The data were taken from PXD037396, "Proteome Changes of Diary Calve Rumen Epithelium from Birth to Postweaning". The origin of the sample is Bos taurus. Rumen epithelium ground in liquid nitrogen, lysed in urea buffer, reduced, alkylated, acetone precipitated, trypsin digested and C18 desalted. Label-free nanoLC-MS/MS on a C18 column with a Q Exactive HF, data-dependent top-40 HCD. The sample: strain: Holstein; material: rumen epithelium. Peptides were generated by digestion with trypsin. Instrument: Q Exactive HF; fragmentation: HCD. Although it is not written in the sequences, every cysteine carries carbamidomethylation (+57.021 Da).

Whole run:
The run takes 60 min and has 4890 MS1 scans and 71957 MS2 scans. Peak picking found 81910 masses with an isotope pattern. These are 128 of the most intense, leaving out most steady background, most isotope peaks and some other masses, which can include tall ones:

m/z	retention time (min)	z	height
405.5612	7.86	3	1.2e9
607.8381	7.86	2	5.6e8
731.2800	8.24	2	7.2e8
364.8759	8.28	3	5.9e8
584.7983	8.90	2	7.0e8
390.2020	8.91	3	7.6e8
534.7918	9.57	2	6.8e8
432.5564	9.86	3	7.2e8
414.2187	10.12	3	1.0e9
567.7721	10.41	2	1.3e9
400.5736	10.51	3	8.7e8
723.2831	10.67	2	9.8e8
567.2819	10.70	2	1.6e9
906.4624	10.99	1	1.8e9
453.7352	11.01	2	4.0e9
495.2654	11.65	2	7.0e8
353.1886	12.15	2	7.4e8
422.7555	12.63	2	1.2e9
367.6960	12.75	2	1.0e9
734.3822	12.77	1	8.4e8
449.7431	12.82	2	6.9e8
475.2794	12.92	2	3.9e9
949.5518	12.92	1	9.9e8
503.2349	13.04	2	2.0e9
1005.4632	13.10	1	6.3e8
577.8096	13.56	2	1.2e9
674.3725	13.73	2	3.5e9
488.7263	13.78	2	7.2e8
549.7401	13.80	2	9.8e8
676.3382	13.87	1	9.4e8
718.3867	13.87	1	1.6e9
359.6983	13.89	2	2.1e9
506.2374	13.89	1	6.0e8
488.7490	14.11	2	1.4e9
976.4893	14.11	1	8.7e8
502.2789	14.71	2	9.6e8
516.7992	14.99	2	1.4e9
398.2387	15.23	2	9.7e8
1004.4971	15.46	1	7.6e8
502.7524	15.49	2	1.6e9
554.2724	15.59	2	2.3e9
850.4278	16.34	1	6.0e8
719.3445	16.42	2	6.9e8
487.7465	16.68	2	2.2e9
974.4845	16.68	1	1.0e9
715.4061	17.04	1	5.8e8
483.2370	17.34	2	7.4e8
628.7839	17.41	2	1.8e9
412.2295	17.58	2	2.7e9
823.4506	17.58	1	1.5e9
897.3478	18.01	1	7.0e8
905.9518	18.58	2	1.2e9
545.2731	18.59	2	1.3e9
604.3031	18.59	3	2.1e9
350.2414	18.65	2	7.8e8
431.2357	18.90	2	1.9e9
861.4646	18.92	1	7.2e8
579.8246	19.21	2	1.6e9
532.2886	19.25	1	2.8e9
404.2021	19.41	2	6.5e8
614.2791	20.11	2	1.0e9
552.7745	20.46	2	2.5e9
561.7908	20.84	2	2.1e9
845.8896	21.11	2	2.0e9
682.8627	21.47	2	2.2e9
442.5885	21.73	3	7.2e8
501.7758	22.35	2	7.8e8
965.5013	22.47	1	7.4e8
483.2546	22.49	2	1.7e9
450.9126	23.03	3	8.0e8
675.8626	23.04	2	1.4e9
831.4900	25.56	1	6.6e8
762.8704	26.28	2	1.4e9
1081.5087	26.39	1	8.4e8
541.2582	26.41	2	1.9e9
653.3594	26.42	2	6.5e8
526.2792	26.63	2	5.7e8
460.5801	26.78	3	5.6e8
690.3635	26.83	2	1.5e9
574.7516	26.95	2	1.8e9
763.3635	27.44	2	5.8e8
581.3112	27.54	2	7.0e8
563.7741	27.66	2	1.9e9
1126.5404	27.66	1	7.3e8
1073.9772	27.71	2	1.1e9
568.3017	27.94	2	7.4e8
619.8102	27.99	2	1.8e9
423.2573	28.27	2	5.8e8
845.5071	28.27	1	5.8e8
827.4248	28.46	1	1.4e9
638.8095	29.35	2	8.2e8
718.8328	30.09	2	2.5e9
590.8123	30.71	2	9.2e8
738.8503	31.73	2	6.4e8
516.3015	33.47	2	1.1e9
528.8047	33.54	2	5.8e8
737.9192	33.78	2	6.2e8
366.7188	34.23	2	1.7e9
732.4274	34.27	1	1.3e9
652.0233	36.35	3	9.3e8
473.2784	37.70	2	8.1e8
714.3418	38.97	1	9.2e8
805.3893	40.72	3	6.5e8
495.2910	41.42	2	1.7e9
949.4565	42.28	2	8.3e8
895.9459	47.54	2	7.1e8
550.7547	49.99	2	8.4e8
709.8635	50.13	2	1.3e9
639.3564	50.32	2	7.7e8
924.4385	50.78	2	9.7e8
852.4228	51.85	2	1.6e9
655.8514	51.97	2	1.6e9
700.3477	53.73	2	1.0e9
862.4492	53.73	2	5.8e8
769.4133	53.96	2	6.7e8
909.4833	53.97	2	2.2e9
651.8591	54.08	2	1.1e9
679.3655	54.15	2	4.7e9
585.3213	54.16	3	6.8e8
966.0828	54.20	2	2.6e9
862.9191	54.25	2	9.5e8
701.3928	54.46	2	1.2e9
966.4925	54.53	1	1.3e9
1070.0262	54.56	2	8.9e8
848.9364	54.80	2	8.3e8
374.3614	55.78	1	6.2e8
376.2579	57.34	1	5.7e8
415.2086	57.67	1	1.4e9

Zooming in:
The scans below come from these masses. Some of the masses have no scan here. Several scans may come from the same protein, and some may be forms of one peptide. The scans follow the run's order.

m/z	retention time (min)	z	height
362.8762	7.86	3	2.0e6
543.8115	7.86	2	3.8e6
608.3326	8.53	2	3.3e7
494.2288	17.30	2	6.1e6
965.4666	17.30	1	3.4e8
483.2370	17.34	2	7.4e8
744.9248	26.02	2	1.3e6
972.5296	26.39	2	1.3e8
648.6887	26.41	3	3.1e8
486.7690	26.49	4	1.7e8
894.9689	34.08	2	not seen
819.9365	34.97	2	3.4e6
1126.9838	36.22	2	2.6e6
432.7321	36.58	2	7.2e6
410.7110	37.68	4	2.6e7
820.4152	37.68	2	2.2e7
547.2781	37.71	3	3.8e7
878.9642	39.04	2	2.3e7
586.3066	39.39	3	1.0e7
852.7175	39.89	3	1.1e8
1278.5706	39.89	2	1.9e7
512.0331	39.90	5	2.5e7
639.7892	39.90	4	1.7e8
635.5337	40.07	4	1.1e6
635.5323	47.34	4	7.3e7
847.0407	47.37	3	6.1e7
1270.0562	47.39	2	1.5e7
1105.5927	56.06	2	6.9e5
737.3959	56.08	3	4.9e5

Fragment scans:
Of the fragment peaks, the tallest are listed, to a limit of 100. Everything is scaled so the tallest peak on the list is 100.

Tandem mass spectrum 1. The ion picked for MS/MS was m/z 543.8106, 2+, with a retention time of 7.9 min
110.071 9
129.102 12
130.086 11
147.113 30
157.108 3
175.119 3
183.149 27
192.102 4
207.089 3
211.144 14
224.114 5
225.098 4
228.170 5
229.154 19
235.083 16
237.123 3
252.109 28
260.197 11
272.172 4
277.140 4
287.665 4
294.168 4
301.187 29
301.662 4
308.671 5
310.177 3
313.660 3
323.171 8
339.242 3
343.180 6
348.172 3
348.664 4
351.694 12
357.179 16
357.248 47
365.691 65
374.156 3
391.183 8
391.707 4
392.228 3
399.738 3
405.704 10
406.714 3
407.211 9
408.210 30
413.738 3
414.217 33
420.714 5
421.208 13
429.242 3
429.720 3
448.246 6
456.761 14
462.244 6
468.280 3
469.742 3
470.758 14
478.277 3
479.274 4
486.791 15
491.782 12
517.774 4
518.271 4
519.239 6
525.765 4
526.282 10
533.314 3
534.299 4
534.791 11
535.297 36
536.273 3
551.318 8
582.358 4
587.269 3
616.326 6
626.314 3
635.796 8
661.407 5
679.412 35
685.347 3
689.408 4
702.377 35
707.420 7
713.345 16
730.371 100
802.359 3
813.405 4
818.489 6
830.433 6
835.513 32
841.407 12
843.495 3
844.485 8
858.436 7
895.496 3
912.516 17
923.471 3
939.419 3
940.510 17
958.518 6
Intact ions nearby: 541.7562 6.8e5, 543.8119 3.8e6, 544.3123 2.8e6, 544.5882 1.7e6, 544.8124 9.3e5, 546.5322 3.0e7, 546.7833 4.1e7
First choice: NHRPPQPLK
Posterior probability: 0.99
Source protein: a variant or close relative of Carbonic anhydrase 1 (CA1, Q1LZA1)
Peak annotations: [(110.071, "imm. H"), (129.102, "y1-H2O"), (130.086, "y1-NH3"), (147.113, "y1"), (183.149, "internal PL-CO"), (211.144, "internal PL"), (224.114, "a2"), (235.083, "b2-NH3"), (252.109, "b2"), (260.197, "y2"), (294.168, "internal HR"), (301.662, "b5 2+"), (323.171, "internal PPQ"), (357.179, "b6-NH3 2+"), (357.248, "y3"), (365.691, "b6 2+"), (391.183, "b3-NH3"), (405.704, "b7-NH3 2+"), (408.210, "b3"), (414.217, "b7 2+"), (462.244, "b8-NH3 2+"), (468.280, "y4-NH3"), (470.758, "b8 2+"), (478.277, "y8-NH3 2+"), (479.274, "internal RPPQ"), (486.791, "y8 2+"), (535.297, "precursor-NH3 2+"), (582.358, "y5"), (679.412, "y6"), (702.377, "a6"), (713.345, "b6-NH3"), (730.371, "b6"), (818.489, "y7-NH3"), (835.513, "y7"), (912.516, "a8"), (940.510, "b8")]

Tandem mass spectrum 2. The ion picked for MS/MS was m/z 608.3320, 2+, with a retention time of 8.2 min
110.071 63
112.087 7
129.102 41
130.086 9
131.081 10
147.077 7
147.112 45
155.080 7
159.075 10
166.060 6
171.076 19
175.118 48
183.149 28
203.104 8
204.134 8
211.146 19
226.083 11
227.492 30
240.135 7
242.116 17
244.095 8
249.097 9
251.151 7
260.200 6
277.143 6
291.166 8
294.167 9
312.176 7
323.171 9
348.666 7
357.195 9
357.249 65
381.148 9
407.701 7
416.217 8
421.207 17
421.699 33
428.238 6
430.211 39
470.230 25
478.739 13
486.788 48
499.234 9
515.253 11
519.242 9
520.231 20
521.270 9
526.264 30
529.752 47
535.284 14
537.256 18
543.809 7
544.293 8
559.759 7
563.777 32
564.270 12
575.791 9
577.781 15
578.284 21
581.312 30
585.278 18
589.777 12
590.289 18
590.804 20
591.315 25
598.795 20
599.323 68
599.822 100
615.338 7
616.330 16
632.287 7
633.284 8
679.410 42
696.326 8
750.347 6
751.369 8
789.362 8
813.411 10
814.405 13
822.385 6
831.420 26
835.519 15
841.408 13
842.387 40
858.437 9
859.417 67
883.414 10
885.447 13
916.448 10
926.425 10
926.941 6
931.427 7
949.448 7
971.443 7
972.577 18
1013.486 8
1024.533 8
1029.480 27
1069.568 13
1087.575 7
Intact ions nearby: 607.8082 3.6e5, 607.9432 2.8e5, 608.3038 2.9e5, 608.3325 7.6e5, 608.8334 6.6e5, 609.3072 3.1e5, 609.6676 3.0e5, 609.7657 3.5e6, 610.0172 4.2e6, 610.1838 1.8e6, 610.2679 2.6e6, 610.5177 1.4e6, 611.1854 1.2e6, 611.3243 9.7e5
Against scan 1, this peptide measures about 129.04 Da heavier. Shared peaks include that scan's y1, y2, y3, y6, y7 and y8 2+. Shifted by that mass, divided by the ion's charge: scan 1's b2 to 381.148 (b3 here), b3 to 537.256 (b4 here), b6 to 859.417 (b7 here), b6 2+ to 430.211 (b7 2+ here), b7 2+ to 478.739 (b8 2+ here).
First choice: QN[+0.9840]HRPPQPLK
Posterior probability: 0.55
Close rivals: Q[+0.9840]NHRPPQPLK, 0.45
These differ only in where the modification sits.
Source protein: a variant or close relative of Carbonic anhydrase 1 (CA1, Q1LZA1)
Peak annotations, taking the likeliest candidate: [(110.071, "imm. H"), (112.087, "imm. R-NH3"), (129.102, "y1-H2O"), (130.086, "y1-NH3"), (147.112, "y1"), (183.149, "internal PL-CO"), (211.146, "internal PL"), (226.083, "b2-H2O"), (244.095, "b2"), (260.200, "y2"), (294.167, "internal HR"), (323.171, "internal PPQ"), (357.249, "y3"), (381.148, "b3"), (421.207, "b7-H2O 2+"), (421.699, "b7-NH3 2+"), (430.211, "b7 2+"), (470.230, "b8-NH3 2+"), (478.739, "b8 2+"), (486.788, "y8 2+"), (519.242, "b4-H2O"), (520.231, "b4-NH3"), (535.284, "b9 2+"), (537.256, "b4"), (599.323, "precursor-H2O 2+"), (599.822, "precursor-NH3 2+"), (679.410, "y6"), (831.420, "a7"), (835.519, "y7"), (841.408, "b7-H2O"), (842.387, "b7-NH3"), (859.417, "b7"), (972.577, "y8"), (1069.568, "b9")]

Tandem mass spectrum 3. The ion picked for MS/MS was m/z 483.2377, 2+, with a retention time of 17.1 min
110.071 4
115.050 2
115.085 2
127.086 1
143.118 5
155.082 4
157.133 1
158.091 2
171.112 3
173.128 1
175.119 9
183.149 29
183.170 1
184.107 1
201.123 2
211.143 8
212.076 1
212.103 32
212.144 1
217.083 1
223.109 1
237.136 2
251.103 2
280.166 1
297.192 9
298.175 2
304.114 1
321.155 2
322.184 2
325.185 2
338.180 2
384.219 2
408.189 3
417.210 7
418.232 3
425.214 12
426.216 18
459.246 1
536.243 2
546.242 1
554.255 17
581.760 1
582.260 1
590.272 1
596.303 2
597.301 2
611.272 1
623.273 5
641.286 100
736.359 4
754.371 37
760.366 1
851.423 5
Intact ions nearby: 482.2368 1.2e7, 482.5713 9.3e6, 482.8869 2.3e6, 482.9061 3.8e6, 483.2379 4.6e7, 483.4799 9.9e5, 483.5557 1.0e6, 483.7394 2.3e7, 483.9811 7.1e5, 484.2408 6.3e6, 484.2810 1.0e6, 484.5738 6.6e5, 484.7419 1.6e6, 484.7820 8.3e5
First choice: GGPLSESYR
Posterior probability: 0.99
Source protein: Carbonic anhydrase 1 (CA1, Q1LZA1)
Peak annotations: [(115.050, "b2"), (127.086, "internal GP-CO"), (155.082, "internal GP"), (158.091, "y1-NH3"), (173.128, "internal LS-CO"), (175.119, "y1"), (183.149, "internal PL-CO"), (184.107, "a3"), (201.123, "internal LS"), (211.143, "internal PL"), (212.103, "b3"), (217.083, "internal SE"), (223.109, "internal SY-CO"), (251.103, "internal SY"), (280.166, "internal PLS-H2O"), (297.192, "a4"), (298.175, "internal PLS"), (304.114, "internal SES"), (321.155, "y2-NH3"), (325.185, "b4"), (338.180, "y2"), (408.189, "y3-NH3"), (417.210, "y7-H2O 2+"), (425.214, "y3"), (426.216, "y7 2+"), (536.243, "y4-H2O"), (554.255, "y4"), (623.273, "y5-H2O"), (641.286, "y5"), (736.359, "y6-H2O"), (754.371, "y6"), (851.423, "y7")]

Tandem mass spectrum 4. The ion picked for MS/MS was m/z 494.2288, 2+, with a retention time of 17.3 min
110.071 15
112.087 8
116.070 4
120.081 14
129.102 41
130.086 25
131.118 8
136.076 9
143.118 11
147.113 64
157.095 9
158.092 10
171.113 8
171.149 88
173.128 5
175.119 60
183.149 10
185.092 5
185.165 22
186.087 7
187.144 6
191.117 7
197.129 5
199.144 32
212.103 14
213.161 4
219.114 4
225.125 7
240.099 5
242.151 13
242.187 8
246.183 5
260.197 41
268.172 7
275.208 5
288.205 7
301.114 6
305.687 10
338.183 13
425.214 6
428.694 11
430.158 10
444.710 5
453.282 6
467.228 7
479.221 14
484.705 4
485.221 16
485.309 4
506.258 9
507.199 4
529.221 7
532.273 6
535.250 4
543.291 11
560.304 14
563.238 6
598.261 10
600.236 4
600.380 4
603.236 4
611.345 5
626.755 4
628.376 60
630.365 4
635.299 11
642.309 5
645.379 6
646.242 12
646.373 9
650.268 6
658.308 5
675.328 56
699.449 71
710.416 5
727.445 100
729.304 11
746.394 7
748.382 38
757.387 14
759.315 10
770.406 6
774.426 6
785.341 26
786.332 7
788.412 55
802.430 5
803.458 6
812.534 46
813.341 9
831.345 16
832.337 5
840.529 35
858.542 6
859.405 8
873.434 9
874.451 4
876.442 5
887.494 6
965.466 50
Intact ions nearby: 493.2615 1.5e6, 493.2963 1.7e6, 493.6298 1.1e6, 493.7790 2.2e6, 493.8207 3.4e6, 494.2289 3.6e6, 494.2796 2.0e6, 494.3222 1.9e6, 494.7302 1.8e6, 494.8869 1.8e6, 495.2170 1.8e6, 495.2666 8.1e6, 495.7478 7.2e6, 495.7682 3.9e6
First choice: unknown

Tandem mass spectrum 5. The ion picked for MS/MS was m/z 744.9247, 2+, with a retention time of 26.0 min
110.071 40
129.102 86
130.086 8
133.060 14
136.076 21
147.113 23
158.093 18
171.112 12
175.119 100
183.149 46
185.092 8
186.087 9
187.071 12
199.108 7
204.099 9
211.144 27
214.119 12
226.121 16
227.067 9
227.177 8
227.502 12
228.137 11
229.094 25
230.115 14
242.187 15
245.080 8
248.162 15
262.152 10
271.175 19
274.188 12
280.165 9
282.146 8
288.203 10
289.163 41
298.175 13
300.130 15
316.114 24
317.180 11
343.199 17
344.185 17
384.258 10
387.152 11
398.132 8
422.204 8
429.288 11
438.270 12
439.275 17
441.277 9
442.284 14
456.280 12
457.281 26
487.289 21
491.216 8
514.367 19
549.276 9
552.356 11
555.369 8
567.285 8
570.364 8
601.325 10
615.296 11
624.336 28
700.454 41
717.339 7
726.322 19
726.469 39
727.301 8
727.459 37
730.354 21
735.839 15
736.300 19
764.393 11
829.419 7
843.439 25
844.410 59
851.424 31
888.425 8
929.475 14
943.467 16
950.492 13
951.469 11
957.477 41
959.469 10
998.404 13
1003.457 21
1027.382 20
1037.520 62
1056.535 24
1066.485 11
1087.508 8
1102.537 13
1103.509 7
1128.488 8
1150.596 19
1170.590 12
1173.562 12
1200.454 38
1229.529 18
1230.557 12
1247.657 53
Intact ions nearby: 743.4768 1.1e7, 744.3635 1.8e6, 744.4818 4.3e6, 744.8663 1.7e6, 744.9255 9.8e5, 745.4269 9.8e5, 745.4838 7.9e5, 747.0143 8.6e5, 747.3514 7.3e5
First choice: LKPLSVSYNPATAK
Posterior probability: 0.99
Source protein: Carbonic anhydrase 1 (CA1, Q1LZA1)
Peak annotations: [(129.102, "y1-H2O"), (130.086, "y1-NH3"), (136.076, "imm. Y"), (147.113, "y1"), (242.187, "b2"), (487.289, "y5"), (567.285, "y11-NH3 2+"), (601.325, "y6"), (624.336, "y12 2+"), (764.393, "y7"), (851.424, "y8"), (950.492, "y9"), (1037.520, "y10"), (1150.596, "y11"), (1247.657, "y12")]

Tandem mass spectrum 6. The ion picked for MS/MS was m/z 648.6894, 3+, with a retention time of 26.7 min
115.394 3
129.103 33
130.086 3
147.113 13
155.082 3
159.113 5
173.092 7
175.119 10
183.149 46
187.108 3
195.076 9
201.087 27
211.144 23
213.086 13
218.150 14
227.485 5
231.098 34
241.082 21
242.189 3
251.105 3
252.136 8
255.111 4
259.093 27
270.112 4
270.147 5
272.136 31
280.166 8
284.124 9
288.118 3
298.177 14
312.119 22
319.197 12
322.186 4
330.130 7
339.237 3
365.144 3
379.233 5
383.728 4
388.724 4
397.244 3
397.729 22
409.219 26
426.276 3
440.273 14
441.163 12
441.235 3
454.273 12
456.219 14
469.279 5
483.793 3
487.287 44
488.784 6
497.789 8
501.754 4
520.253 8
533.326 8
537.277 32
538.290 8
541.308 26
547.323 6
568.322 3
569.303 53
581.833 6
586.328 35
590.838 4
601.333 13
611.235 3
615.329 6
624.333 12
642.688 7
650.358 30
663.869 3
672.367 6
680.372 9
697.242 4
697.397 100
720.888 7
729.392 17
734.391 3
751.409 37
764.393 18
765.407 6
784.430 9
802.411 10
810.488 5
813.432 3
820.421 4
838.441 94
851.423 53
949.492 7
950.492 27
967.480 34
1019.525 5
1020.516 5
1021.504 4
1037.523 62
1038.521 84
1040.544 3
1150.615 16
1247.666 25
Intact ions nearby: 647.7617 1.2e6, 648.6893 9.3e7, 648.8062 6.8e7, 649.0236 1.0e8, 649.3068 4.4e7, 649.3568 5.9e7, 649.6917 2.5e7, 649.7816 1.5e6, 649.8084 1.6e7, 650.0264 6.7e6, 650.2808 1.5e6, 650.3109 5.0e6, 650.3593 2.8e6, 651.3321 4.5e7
Against scan 5, the neutral mass is about 455.21 Da heavier. Shared peaks include scan 5's y6, y7, y8, y9, y10, y11, y12 and y12 2+. Shifted by that mass: that scan's b2 to 697.397 (b6 here).
First choice: RDPSLKPLSVSYNPATAK
Posterior probability: 0.99
Source protein: Carbonic anhydrase 1 (CA1, Q1LZA1)
Peak annotations: [(129.103, "y1-H2O"), (130.086, "y1-NH3"), (147.113, "y1"), (155.082, "internal AT-H2O"), (173.092, "internal AT"), (183.149, "internal PL-CO"), (187.108, "y4-NH3 2+"), (211.144, "internal PL"), (213.086, "internal DP"), (218.150, "y2"), (252.136, "internal PAT-H2O"), (255.111, "b2-NH3"), (270.147, "internal PAT"), (272.136, "b2"), (280.166, "internal PSL-H2O"), (298.177, "internal PSL"), (319.197, "y3"), (339.237, "internal LKP"), (365.144, "internal SYN"), (388.724, "b7-H2O 2+"), (397.244, "internal PLSV"), (397.729, "b7 2+"), (454.273, "b8 2+"), (456.219, "b4"), (469.279, "y5-H2O"), (487.287, "y5"), (488.784, "b9-H2O 2+"), (497.789, "b9 2+"), (541.308, "a5"), (547.323, "b10 2+"), (569.303, "b5"), (581.833, "b11-H2O 2+"), (590.838, "b11 2+"), (601.333, "y6"), (615.329, "y12-H2O 2+"), (624.333, "y12 2+"), (642.688, "precursor-H2O 3+"), (672.367, "b12 2+"), (680.372, "b6-NH3"), (697.397, "b6"), (729.392, "b13 2+"), (764.393, "y7"), (813.432, "b15 2+"), (851.423, "y8"), (950.492, "y9"), (1019.525, "y10-H2O"), (1037.523, "y10"), (1150.615, "y11"), (1247.666, "y12")]
Likely co-fragmented peptide: EEAESTLQSFR [z=2] - y1 175.119, b2 259.093, y2 322.186, b3 330.130, y3 409.219, y4 537.277, y5 650.358, y6 751.409, y7 838.441, y8 967.480, y9 1038.521

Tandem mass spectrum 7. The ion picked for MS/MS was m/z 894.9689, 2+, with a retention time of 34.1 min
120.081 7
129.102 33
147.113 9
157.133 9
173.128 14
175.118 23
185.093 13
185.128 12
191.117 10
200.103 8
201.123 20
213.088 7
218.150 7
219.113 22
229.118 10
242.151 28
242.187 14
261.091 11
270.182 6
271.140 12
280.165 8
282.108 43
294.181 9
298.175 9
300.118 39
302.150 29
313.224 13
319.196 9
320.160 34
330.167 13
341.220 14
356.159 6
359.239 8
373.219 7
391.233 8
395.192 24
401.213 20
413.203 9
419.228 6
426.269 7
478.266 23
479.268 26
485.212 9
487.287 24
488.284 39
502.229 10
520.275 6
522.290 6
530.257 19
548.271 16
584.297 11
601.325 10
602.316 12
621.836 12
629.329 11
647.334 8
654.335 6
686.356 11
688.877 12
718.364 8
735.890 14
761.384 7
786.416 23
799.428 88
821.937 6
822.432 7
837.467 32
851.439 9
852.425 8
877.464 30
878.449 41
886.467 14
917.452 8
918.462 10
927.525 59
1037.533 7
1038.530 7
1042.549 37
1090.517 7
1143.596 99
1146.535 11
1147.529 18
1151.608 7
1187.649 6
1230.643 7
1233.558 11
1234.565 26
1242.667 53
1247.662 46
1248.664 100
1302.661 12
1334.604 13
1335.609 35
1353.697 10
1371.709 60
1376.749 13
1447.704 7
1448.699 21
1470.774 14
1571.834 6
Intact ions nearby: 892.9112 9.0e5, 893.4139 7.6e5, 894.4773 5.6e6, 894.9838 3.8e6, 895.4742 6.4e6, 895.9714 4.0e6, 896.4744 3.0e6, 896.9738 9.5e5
Compared with scan 6, the neutral mass is about 155.12 Da lighter. The peaks in common include that scan's y1, y2, y3 and y5.
First choice: DPSLKPLSVSYN[+0.9840]PATAK
Posterior probability: 0.95
Source protein: Carbonic anhydrase 1 (CA1, Q1LZA1)
Peak annotations: [(129.102, "y1-H2O"), (147.113, "y1"), (185.093, "a2"), (201.123, "y2-NH3"), (213.088, "b2"), (218.150, "y2"), (280.165, "internal PSL-H2O"), (282.108, "b3-H2O"), (298.175, "internal PSL"), (300.118, "b3"), (319.196, "y3"), (395.192, "b4-H2O"), (413.203, "b4"), (487.287, "y5"), (584.297, "y6-H2O"), (602.316, "y6"), (688.877, "y13 2+"), (735.890, "b14 2+"), (786.416, "b15 2+"), (837.467, "y16 2+"), (852.425, "y8"), (886.467, "precursor-NH3 2+"), (1038.530, "y10"), (1151.608, "y11"), (1187.649, "b11"), (1230.643, "y12-H2O"), (1248.664, "y12"), (1302.661, "b12"), (1376.749, "y13"), (1470.774, "b14")]

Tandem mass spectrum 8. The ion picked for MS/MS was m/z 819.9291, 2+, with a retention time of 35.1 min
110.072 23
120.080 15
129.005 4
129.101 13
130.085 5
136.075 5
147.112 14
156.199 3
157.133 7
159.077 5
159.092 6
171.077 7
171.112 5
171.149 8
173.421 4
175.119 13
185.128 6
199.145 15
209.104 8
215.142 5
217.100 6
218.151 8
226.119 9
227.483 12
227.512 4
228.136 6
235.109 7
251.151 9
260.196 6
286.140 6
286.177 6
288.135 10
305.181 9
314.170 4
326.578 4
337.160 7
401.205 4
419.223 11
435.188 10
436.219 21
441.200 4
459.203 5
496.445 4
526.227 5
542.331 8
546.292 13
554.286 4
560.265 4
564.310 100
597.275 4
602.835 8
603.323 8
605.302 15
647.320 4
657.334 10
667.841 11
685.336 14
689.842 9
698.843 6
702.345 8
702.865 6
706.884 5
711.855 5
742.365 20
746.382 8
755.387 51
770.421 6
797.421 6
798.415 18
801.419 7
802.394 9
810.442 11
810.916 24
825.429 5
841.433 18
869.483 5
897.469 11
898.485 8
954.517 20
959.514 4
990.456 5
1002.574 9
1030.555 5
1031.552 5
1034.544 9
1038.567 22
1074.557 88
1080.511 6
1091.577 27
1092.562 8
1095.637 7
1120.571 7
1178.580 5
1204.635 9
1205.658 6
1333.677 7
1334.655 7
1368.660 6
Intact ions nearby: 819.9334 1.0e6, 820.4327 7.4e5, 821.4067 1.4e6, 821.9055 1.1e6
First choice: FSAELHLVHWNSAK
Posterior probability: 0.90
Source protein: Carbonic anhydrase 1 (CA1, Q1LZA1)
Peak annotations: [(110.072, "imm. H"), (120.080, "imm. F"), (129.101, "y1-H2O"), (130.085, "y1-NH3"), (147.112, "y1"), (159.077, "internal SA"), (159.092, "imm. W"), (217.100, "b2-H2O"), (218.151, "y2"), (235.109, "b2"), (251.151, "internal LH"), (288.135, "b3-H2O"), (305.181, "y3"), (314.170, "internal AEL"), (401.205, "internal SAEL"), (419.223, "y4"), (435.188, "b4"), (459.203, "internal WNSA"), (546.292, "y9 2+"), (602.835, "y10 2+"), (605.302, "y5"), (657.334, "a6"), (667.841, "b11 2+"), (685.336, "b6"), (702.345, "b12-H2O 2+"), (702.865, "y12 2+"), (742.365, "y6"), (746.382, "y13 2+"), (770.421, "a7"), (798.415, "b7"), (810.916, "precursor-H2O 2+"), (841.433, "y7"), (897.469, "b8"), (954.517, "y8"), (1034.544, "b9"), (1074.557, "y9-NH3"), (1091.577, "y9"), (1204.635, "y10"), (1333.677, "y11"), (1334.655, "b11")]

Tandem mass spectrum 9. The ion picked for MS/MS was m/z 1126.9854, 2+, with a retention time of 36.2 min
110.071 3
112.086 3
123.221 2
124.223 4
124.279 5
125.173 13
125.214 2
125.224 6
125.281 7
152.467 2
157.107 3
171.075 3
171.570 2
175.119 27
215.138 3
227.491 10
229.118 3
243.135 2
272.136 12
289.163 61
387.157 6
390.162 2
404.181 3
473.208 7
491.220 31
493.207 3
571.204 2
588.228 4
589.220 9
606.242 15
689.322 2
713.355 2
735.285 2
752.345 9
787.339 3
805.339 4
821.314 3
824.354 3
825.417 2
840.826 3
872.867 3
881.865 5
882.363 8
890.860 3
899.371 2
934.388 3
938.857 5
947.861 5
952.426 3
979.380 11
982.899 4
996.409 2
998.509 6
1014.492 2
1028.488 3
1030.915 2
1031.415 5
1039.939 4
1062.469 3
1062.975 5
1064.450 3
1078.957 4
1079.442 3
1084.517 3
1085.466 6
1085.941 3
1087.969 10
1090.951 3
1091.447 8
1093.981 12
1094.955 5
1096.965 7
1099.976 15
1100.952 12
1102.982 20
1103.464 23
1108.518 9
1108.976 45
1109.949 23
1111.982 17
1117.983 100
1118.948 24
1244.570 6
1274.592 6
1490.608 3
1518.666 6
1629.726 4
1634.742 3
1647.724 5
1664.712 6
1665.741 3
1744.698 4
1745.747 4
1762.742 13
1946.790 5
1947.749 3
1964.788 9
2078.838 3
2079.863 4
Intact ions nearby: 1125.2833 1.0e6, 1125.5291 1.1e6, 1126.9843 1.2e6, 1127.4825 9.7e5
First choice: no reliable match

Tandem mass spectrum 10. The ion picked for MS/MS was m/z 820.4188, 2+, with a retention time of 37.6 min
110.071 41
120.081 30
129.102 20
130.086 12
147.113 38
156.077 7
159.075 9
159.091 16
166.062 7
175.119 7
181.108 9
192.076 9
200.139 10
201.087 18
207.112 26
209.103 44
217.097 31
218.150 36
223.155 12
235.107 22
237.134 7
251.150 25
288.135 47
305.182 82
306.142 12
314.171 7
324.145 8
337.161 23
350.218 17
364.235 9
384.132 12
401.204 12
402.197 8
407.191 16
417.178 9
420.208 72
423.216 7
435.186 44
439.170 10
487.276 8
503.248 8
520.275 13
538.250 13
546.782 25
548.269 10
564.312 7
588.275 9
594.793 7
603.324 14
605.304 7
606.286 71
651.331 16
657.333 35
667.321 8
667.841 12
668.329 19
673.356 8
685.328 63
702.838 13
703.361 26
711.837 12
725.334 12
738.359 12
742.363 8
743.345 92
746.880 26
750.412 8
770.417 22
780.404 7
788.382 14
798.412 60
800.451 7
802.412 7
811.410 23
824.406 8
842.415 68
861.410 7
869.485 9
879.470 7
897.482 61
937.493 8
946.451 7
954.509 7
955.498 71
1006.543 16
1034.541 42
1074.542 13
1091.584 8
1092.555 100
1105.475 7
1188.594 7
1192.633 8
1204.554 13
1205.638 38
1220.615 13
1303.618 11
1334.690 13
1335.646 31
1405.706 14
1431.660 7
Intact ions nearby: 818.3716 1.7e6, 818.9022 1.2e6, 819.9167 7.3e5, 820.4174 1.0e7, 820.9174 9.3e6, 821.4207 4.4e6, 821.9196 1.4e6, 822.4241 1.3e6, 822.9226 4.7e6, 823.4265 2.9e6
Against scan 8, the neutral mass is about 0.98 Da heavier. Shared peaks include scan 8's b4, b6, b7, b8, b9, y1, y2 and y3. Shifted by that mass, divided by the ion's charge: scan 8's b11 to 1335.646, b11 2+ to 668.329, y4 to 420.208, y5 to 606.286, y6 to 743.345.
First choice: FSAELHLVHWN[+0.9840]SAK
Posterior probability: 0.99
Source protein: Carbonic anhydrase 1 (CA1, Q1LZA1)
Peak annotations: [(110.071, "imm. H"), (120.081, "imm. F"), (129.102, "y1-H2O"), (130.086, "y1-NH3"), (147.113, "y1"), (159.075, "internal SA"), (159.091, "imm. W"), (200.139, "y2-H2O"), (201.087, "internal AE"), (207.112, "a2"), (217.097, "b2-H2O"), (218.150, "y2"), (223.155, "internal LH-CO"), (235.107, "b2"), (237.134, "internal VH"), (251.150, "internal LH"), (288.135, "b3-H2O"), (305.182, "y3"), (306.142, "b3"), (314.171, "internal AEL"), (324.145, "internal HW"), (350.218, "internal HLV"), (364.235, "internal LHL"), (401.204, "internal SAEL"), (402.197, "y4-H2O"), (407.191, "a4"), (417.178, "b4-H2O"), (420.208, "y4"), (423.216, "internal VHW"), (435.186, "b4"), (439.170, "internal HWN[+0.9840]"), (487.276, "internal HLVH"), (520.275, "a5"), (546.782, "y9 2+"), (548.269, "b5"), (588.275, "y5-H2O"), (603.324, "y10 2+"), (606.286, "y5"), (657.333, "a6"), (667.321, "b6-H2O"), (667.841, "y11 2+"), (668.329, "b11 2+"), (685.328, "b6"), (702.838, "b12-H2O 2+"), (703.361, "y12 2+"), (711.837, "b12 2+"), (725.334, "y6-H2O"), (738.359, "b13-H2O 2+"), (743.345, "y6"), (746.880, "y13 2+"), (770.417, "a7"), (780.404, "b7-H2O"), (798.412, "b7"), (811.410, "precursor-H2O 2+"), (824.406, "y7-H2O"), (842.415, "y7"), (869.485, "a8"), (879.470, "b8-H2O"), (897.482, "b8"), (937.493, "y8-H2O"), (955.498, "y8"), (1006.543, "a9"), (1034.541, "b9"), (1074.542, "y9-H2O"), (1092.555, "y9"), (1205.638, "y10"), (1220.615, "b10"), (1334.690, "y11"), (1335.646, "b11")]

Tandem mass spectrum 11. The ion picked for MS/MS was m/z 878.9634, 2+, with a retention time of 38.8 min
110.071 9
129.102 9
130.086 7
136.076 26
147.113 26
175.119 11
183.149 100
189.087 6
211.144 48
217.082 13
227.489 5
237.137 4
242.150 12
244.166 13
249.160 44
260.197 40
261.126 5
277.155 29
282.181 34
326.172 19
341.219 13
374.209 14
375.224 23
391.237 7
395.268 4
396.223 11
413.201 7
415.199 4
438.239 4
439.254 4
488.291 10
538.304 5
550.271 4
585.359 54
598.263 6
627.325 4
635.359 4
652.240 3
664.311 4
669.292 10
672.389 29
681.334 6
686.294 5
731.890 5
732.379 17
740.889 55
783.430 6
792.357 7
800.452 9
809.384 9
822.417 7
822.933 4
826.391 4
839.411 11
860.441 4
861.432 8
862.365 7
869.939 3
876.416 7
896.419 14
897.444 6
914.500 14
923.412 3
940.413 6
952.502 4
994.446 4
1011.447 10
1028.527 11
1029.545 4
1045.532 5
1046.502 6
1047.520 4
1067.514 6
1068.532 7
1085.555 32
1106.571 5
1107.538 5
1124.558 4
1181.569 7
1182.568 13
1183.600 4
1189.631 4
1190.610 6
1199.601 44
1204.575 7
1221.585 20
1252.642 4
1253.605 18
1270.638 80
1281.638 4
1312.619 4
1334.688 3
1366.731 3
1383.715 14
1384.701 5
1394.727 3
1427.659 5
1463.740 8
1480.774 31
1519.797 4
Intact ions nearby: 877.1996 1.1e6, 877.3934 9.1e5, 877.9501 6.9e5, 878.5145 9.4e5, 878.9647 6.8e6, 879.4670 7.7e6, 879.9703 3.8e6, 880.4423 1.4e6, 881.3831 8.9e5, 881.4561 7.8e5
First choice: LYPIANGNNQSPIDIK
Posterior probability: 0.99
Source protein: Carbonic anhydrase 1 (CA1, Q1LZA1)
Peak annotations: [(129.102, "y1-H2O"), (130.086, "y1-NH3"), (136.076, "imm. Y"), (147.113, "y1"), (183.149, "internal PI-CO"), (211.144, "internal PI"), (249.160, "a2"), (260.197, "y2"), (277.155, "b2"), (282.181, "internal PIA"), (326.172, "internal PID"), (374.209, "b3"), (375.224, "y3"), (396.223, "internal PIAN"), (413.201, "internal SPID"), (439.254, "internal PIDI"), (585.359, "y5"), (672.389, "y6"), (731.890, "y14-H2O 2+"), (732.379, "y14-NH3 2+"), (740.889, "y14 2+"), (783.430, "y7-NH3"), (800.452, "y7"), (822.417, "y15 2+"), (914.500, "y8"), (1028.527, "y9"), (1067.514, "b10-H2O"), (1182.568, "y11-NH3"), (1199.601, "y11"), (1253.605, "y12-NH3"), (1270.638, "y12"), (1383.715, "y13"), (1463.740, "y14-NH3"), (1480.774, "y14")]

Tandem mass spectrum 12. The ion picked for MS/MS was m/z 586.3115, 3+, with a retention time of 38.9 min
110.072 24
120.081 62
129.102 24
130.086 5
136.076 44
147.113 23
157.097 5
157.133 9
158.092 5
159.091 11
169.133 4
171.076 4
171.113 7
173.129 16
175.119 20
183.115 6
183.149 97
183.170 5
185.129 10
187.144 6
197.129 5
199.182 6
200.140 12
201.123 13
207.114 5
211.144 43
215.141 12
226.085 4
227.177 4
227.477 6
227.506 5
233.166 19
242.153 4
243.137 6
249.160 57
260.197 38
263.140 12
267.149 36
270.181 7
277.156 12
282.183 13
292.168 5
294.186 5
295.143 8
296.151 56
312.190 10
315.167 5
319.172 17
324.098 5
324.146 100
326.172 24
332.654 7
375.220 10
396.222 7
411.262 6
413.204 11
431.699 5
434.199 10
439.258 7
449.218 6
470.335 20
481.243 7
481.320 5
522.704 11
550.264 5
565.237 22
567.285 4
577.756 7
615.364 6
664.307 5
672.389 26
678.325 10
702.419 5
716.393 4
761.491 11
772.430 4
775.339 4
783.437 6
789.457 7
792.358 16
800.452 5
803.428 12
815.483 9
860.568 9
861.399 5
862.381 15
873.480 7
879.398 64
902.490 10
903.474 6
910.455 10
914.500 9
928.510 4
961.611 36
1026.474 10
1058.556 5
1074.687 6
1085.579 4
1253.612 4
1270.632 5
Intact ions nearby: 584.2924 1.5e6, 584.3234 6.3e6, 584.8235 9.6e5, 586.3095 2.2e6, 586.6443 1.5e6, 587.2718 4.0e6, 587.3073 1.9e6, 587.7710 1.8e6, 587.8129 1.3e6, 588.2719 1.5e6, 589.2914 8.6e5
Same neutral mass as scan 11, in a different charge state and at about the same time. The peaks in common include scan 11's b2, y1, y2, y3, y6, y7, y8 and y12.
First choice: LYPIANGNNQSPIDIK
Posterior probability: 0.99
Source protein: Carbonic anhydrase 1 (CA1, Q1LZA1)
Peak annotations: [(129.102, "y1-H2O"), (130.086, "y1-NH3"), (136.076, "imm. Y"), (147.113, "y1"), (249.160, "a2"), (260.197, "y2"), (277.156, "b2"), (375.220, "y3"), (672.389, "y6"), (783.437, "y7-NH3"), (800.452, "y7"), (914.500, "y8"), (1085.579, "y10"), (1253.612, "y12-NH3"), (1270.632, "y12")]
Likely co-fragmented peptide: FFSNLMDSGR [z=2] - y1 175.119, b2 295.143, y3 319.172, y4 434.199, y5 565.237, y6 678.325, y8 879.398, y9 1026.474

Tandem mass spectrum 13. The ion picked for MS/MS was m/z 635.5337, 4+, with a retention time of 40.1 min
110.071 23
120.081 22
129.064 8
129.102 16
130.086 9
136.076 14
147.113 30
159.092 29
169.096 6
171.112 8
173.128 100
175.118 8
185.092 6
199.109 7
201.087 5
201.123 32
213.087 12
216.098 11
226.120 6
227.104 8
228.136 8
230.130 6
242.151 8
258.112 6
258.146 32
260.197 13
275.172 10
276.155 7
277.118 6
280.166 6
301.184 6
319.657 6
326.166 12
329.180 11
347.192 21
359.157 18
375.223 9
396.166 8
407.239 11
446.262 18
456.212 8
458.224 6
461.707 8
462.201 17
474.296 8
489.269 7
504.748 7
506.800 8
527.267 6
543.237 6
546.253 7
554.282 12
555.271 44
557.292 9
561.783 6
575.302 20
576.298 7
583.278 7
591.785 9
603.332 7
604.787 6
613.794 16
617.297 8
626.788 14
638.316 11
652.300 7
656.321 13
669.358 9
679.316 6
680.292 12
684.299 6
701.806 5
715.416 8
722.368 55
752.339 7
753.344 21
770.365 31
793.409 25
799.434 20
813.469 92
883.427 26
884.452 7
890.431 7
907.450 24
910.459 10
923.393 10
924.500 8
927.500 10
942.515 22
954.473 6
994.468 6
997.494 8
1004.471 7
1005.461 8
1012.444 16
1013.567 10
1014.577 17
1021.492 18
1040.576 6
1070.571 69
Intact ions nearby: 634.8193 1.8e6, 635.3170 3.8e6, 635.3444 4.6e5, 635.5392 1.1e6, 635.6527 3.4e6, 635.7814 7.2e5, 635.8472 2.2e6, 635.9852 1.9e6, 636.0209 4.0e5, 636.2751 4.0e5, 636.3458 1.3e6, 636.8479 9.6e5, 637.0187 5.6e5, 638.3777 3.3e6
First choice: [-17.0265]-QFHFHWGITDDCGSEHLVDGAK
Posterior probability: 0.90
Source protein: Carbonic anhydrase 1 (CA1, Q1LZA1)
Peak annotations: [(110.071, "imm. H"), (120.081, "imm. F"), (129.102, "y1-H2O"), (130.086, "y1-NH3"), (147.113, "y1"), (159.092, "imm. W"), (201.123, "y2-NH3"), (258.146, "y3-NH3"), (275.172, "y3"), (396.166, "b3"), (462.201, "b7 2+"), (489.269, "y5"), (543.237, "b4"), (626.788, "b10 2+"), (652.300, "a5"), (680.292, "b5"), (684.299, "b11 2+"), (701.806, "y13 2+"), (923.393, "b7")]

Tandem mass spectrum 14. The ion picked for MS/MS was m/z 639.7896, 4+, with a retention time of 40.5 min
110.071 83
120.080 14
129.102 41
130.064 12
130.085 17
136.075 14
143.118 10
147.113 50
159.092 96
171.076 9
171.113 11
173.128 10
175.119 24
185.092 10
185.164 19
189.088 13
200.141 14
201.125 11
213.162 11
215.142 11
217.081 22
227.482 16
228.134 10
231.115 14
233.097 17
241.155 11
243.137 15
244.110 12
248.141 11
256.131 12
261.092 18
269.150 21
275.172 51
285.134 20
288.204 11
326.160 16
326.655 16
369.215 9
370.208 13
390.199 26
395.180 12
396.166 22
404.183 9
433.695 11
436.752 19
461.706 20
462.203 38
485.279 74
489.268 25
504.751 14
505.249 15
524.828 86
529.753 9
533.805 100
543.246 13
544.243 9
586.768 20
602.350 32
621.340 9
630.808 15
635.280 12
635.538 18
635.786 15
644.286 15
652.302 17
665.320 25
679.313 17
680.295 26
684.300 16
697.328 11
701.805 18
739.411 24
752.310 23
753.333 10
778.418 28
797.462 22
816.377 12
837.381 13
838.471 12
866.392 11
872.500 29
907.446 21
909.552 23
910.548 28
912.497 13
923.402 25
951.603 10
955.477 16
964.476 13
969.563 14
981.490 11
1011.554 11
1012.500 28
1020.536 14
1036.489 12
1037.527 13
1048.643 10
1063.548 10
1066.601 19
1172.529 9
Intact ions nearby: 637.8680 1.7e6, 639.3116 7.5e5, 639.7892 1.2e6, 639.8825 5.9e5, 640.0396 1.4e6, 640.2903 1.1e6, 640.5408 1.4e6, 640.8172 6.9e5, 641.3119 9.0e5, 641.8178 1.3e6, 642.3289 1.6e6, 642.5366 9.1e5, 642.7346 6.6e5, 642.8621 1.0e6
Compared with scan 13, the neutral mass is about 17.02 Da heavier. Shared peaks include scan 13's y1, y3, y5 and y13 2+. Shifted by that mass: that scan's b5 to 697.328.
First choice: QFHFHWGITDDCGSEHLVDGAK
Posterior probability: 0.99
Source protein: Carbonic anhydrase 1 (CA1, Q1LZA1)
Peak annotations: [(110.071, "imm. H"), (120.080, "imm. F"), (129.102, "y1-H2O"), (130.085, "y1-NH3"), (143.118, "internal GI-CO"), (147.113, "y1"), (159.092, "imm. W"), (171.113, "internal GI"), (189.088, "internal TD-CO"), (200.141, "y2-H2O"), (201.125, "y2-NH3"), (217.081, "internal TD"), (244.110, "internal WG"), (248.141, "a2"), (275.172, "y3"), (285.134, "internal FH"), (370.208, "y7 2+"), (390.199, "y4"), (395.180, "b3-H2O"), (396.166, "b3-NH3"), (433.695, "b6-NH3 2+"), (461.706, "b7-H2O 2+"), (462.203, "b11 3+"), (489.268, "y5"), (586.768, "y11 2+"), (602.350, "y6"), (635.280, "precursor-H2O 4+"), (635.538, "precursor-NH3 4+"), (635.786, "precursor-NH3 4+ isotope"), (644.286, "y12 2+"), (679.313, "b5-H2O"), (680.295, "b5-NH3"), (684.300, "b11-NH3 2+"), (697.328, "b5"), (701.805, "y13 2+"), (739.411, "y7"), (752.310, "y14 2+"), (837.381, "y16 2+"), (923.402, "b7-NH3"), (955.477, "y9"), (1012.500, "y10"), (1036.489, "b8-NH3"), (1172.529, "y11")]

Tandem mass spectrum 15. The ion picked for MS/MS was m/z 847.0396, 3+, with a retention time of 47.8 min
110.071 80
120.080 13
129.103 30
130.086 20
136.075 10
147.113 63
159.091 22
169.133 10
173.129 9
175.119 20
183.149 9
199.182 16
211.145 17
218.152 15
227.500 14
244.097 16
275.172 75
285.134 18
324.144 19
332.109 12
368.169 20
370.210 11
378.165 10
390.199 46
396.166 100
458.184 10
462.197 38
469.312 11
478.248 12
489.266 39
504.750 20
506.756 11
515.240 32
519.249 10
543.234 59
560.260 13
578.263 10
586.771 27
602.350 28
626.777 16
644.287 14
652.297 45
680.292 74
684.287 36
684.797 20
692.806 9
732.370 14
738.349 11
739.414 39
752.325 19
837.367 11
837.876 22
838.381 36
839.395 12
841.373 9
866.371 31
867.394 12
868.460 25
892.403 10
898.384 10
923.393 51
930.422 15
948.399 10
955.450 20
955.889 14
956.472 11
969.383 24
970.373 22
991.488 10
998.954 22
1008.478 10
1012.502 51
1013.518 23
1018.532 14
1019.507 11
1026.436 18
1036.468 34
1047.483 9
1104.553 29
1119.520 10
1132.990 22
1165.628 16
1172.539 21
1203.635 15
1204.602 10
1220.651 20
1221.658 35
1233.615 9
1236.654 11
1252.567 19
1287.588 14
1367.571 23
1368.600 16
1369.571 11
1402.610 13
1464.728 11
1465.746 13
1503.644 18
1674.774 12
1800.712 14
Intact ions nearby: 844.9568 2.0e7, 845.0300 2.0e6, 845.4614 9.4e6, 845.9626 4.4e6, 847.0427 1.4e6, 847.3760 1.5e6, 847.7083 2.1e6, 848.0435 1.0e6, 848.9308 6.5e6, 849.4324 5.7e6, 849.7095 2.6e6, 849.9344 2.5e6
The same neutral mass as scan 13, in a different charge state, but 8 min later. Shared peaks include scan 13's b5, b7, b7 2+, b10 2+, b11 2+, y1, y3 and y5.
First choice: [-17.0265]-QFHFHWGITDDCGSEHLVDGAK
Posterior probability: 0.99
Source protein: Carbonic anhydrase 1 (CA1, Q1LZA1)
Peak annotations: [(110.071, "imm. H"), (120.080, "imm. F"), (129.103, "y1-H2O"), (130.086, "y1-NH3"), (147.113, "y1"), (159.091, "imm. W"), (218.152, "y2"), (275.172, "y3"), (285.134, "internal FH"), (324.144, "internal HW"), (332.109, "internal TDD"), (368.169, "a3"), (370.210, "y7 2+"), (390.199, "y4"), (396.166, "b3"), (462.197, "b7 2+"), (478.248, "y9 2+"), (489.266, "y5"), (506.756, "y10 2+"), (515.240, "a4"), (543.234, "b4"), (560.260, "b9-H2O 2+"), (578.263, "y11-NH3 2+"), (586.771, "y11 2+"), (602.350, "y6"), (626.777, "b10 2+"), (644.287, "y12 2+"), (652.297, "a5"), (680.292, "b5"), (684.287, "b11 2+"), (692.806, "y13-H2O 2+"), (739.414, "y7"), (752.325, "y14 2+"), (837.367, "y16 2+"), (837.876, "y16 2+ isotope"), (838.381, "a6"), (841.373, "precursor-NH3 3+"), (866.371, "b6"), (868.460, "y8"), (923.393, "b7"), (930.422, "y17 2+"), (969.383, "b16 2+"), (998.954, "y18 2+"), (1012.502, "y10"), (1036.468, "b8"), (1119.520, "b9-H2O"), (1132.990, "b19 2+"), (1172.539, "y11"), (1252.567, "b10"), (1287.588, "y12"), (1367.571, "b11"), (1402.610, "y13"), (1503.644, "y14"), (1800.712, "b15")]

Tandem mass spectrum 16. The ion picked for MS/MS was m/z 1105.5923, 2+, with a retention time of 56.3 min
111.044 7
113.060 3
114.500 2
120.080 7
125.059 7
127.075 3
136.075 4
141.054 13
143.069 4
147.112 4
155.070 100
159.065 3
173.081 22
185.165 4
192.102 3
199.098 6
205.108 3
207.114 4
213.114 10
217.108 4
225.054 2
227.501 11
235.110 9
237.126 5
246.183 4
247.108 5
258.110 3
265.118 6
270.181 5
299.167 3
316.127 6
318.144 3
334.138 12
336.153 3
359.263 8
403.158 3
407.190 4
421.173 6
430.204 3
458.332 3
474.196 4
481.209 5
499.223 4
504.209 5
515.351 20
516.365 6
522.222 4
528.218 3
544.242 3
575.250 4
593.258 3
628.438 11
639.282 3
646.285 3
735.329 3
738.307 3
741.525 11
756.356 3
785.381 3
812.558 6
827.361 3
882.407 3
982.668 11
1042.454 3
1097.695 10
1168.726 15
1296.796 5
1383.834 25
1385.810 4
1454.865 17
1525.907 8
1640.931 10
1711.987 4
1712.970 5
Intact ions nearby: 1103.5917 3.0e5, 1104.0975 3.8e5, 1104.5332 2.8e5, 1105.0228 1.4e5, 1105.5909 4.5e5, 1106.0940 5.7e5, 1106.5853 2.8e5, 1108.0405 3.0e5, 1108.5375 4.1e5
First choice: YTSFADAASQADGLALIGVLVK
Posterior probability: 0.99
Source protein: a variant or close relative of Carbonic anhydrase 1 (CA1, Q1LZA1)
Peak annotations: [(120.080, "imm. F"), (136.075, "imm. Y"), (147.112, "y1"), (207.114, "internal SF-CO"), (235.110, "internal SF"), (237.126, "a2"), (246.183, "y2"), (247.108, "b2-H2O"), (258.110, "internal ADA"), (265.118, "b2"), (270.181, "internal IGV"), (318.144, "internal TSF-H2O"), (334.138, "b3-H2O"), (336.153, "internal TSF"), (359.263, "y3"), (407.190, "internal TSFA"), (421.173, "internal SFAD"), (458.332, "y4"), (481.209, "b4-H2O"), (499.223, "b4"), (515.351, "y5"), (628.438, "y6"), (738.307, "b7-H2O"), (741.525, "y7"), (812.558, "y8"), (827.361, "b8"), (982.668, "y10"), (1042.454, "b10"), (1097.695, "y11"), (1168.726, "y12"), (1296.796, "y13"), (1383.834, "y14"), (1454.865, "y15"), (1525.907, "y16"), (1640.931, "y17"), (1711.987, "y18")]

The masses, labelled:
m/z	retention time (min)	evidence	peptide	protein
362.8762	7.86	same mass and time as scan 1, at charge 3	NHRPPQPLK	a variant or close relative of CA1
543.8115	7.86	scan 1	NHRPPQPLK	a variant or close relative of CA1
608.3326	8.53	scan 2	QN[+0.9840]HRPPQPLK (site uncertain)	a variant or close relative of CA1
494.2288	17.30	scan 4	unlabelled	-
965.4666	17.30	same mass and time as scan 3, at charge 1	GGPLSESYR	CA1
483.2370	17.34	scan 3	GGPLSESYR	CA1
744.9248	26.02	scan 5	LKPLSVSYNPATAK	CA1
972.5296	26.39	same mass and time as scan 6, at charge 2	RDPSLKPLSVSYNPATAK	CA1
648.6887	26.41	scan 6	RDPSLKPLSVSYNPATAK	CA1
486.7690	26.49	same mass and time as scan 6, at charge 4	RDPSLKPLSVSYNPATAK	CA1
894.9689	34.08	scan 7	DPSLKPLSVSYN[+0.9840]PATAK	CA1
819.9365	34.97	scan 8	FSAELHLVHWNSAK	CA1
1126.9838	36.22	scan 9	unlabelled	-
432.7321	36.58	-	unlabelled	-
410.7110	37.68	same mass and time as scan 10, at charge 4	FSAELHLVHWN[+0.9840]SAK	CA1
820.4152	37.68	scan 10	FSAELHLVHWN[+0.9840]SAK	CA1
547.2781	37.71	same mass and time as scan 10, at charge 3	FSAELHLVHWN[+0.9840]SAK	CA1
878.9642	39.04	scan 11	LYPIANGNNQSPIDIK	CA1
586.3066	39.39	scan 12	LYPIANGNNQSPIDIK	CA1
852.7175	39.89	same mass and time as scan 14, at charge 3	QFHFHWGITDDCGSEHLVDGAK	CA1
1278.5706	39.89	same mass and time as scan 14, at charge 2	QFHFHWGITDDCGSEHLVDGAK	CA1
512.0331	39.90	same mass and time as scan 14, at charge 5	QFHFHWGITDDCGSEHLVDGAK	CA1
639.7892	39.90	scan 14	QFHFHWGITDDCGSEHLVDGAK	CA1
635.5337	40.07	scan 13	[-17.0265]-QFHFHWGITDDCGSEHLVDGAK	CA1
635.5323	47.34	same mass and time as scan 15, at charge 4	[-17.0265]-QFHFHWGITDDCGSEHLVDGAK	CA1
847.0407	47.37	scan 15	[-17.0265]-QFHFHWGITDDCGSEHLVDGAK	CA1
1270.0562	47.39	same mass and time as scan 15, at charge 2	[-17.0265]-QFHFHWGITDDCGSEHLVDGAK	CA1
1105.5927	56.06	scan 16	YTSFADAASQADGLALIGVLVK	a variant or close relative of CA1
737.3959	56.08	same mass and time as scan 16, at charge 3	YTSFADAASQADGLALIGVLVK	a variant or close relative of CA1

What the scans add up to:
- Scans 1, 2, 3, 5, 6, 7, 8, 10, 11, 12, 13, 14, 15 and 16: 10 peptides of Carbonic anhydrase 1 (CA1, Q1LZA1) or of its close relatives.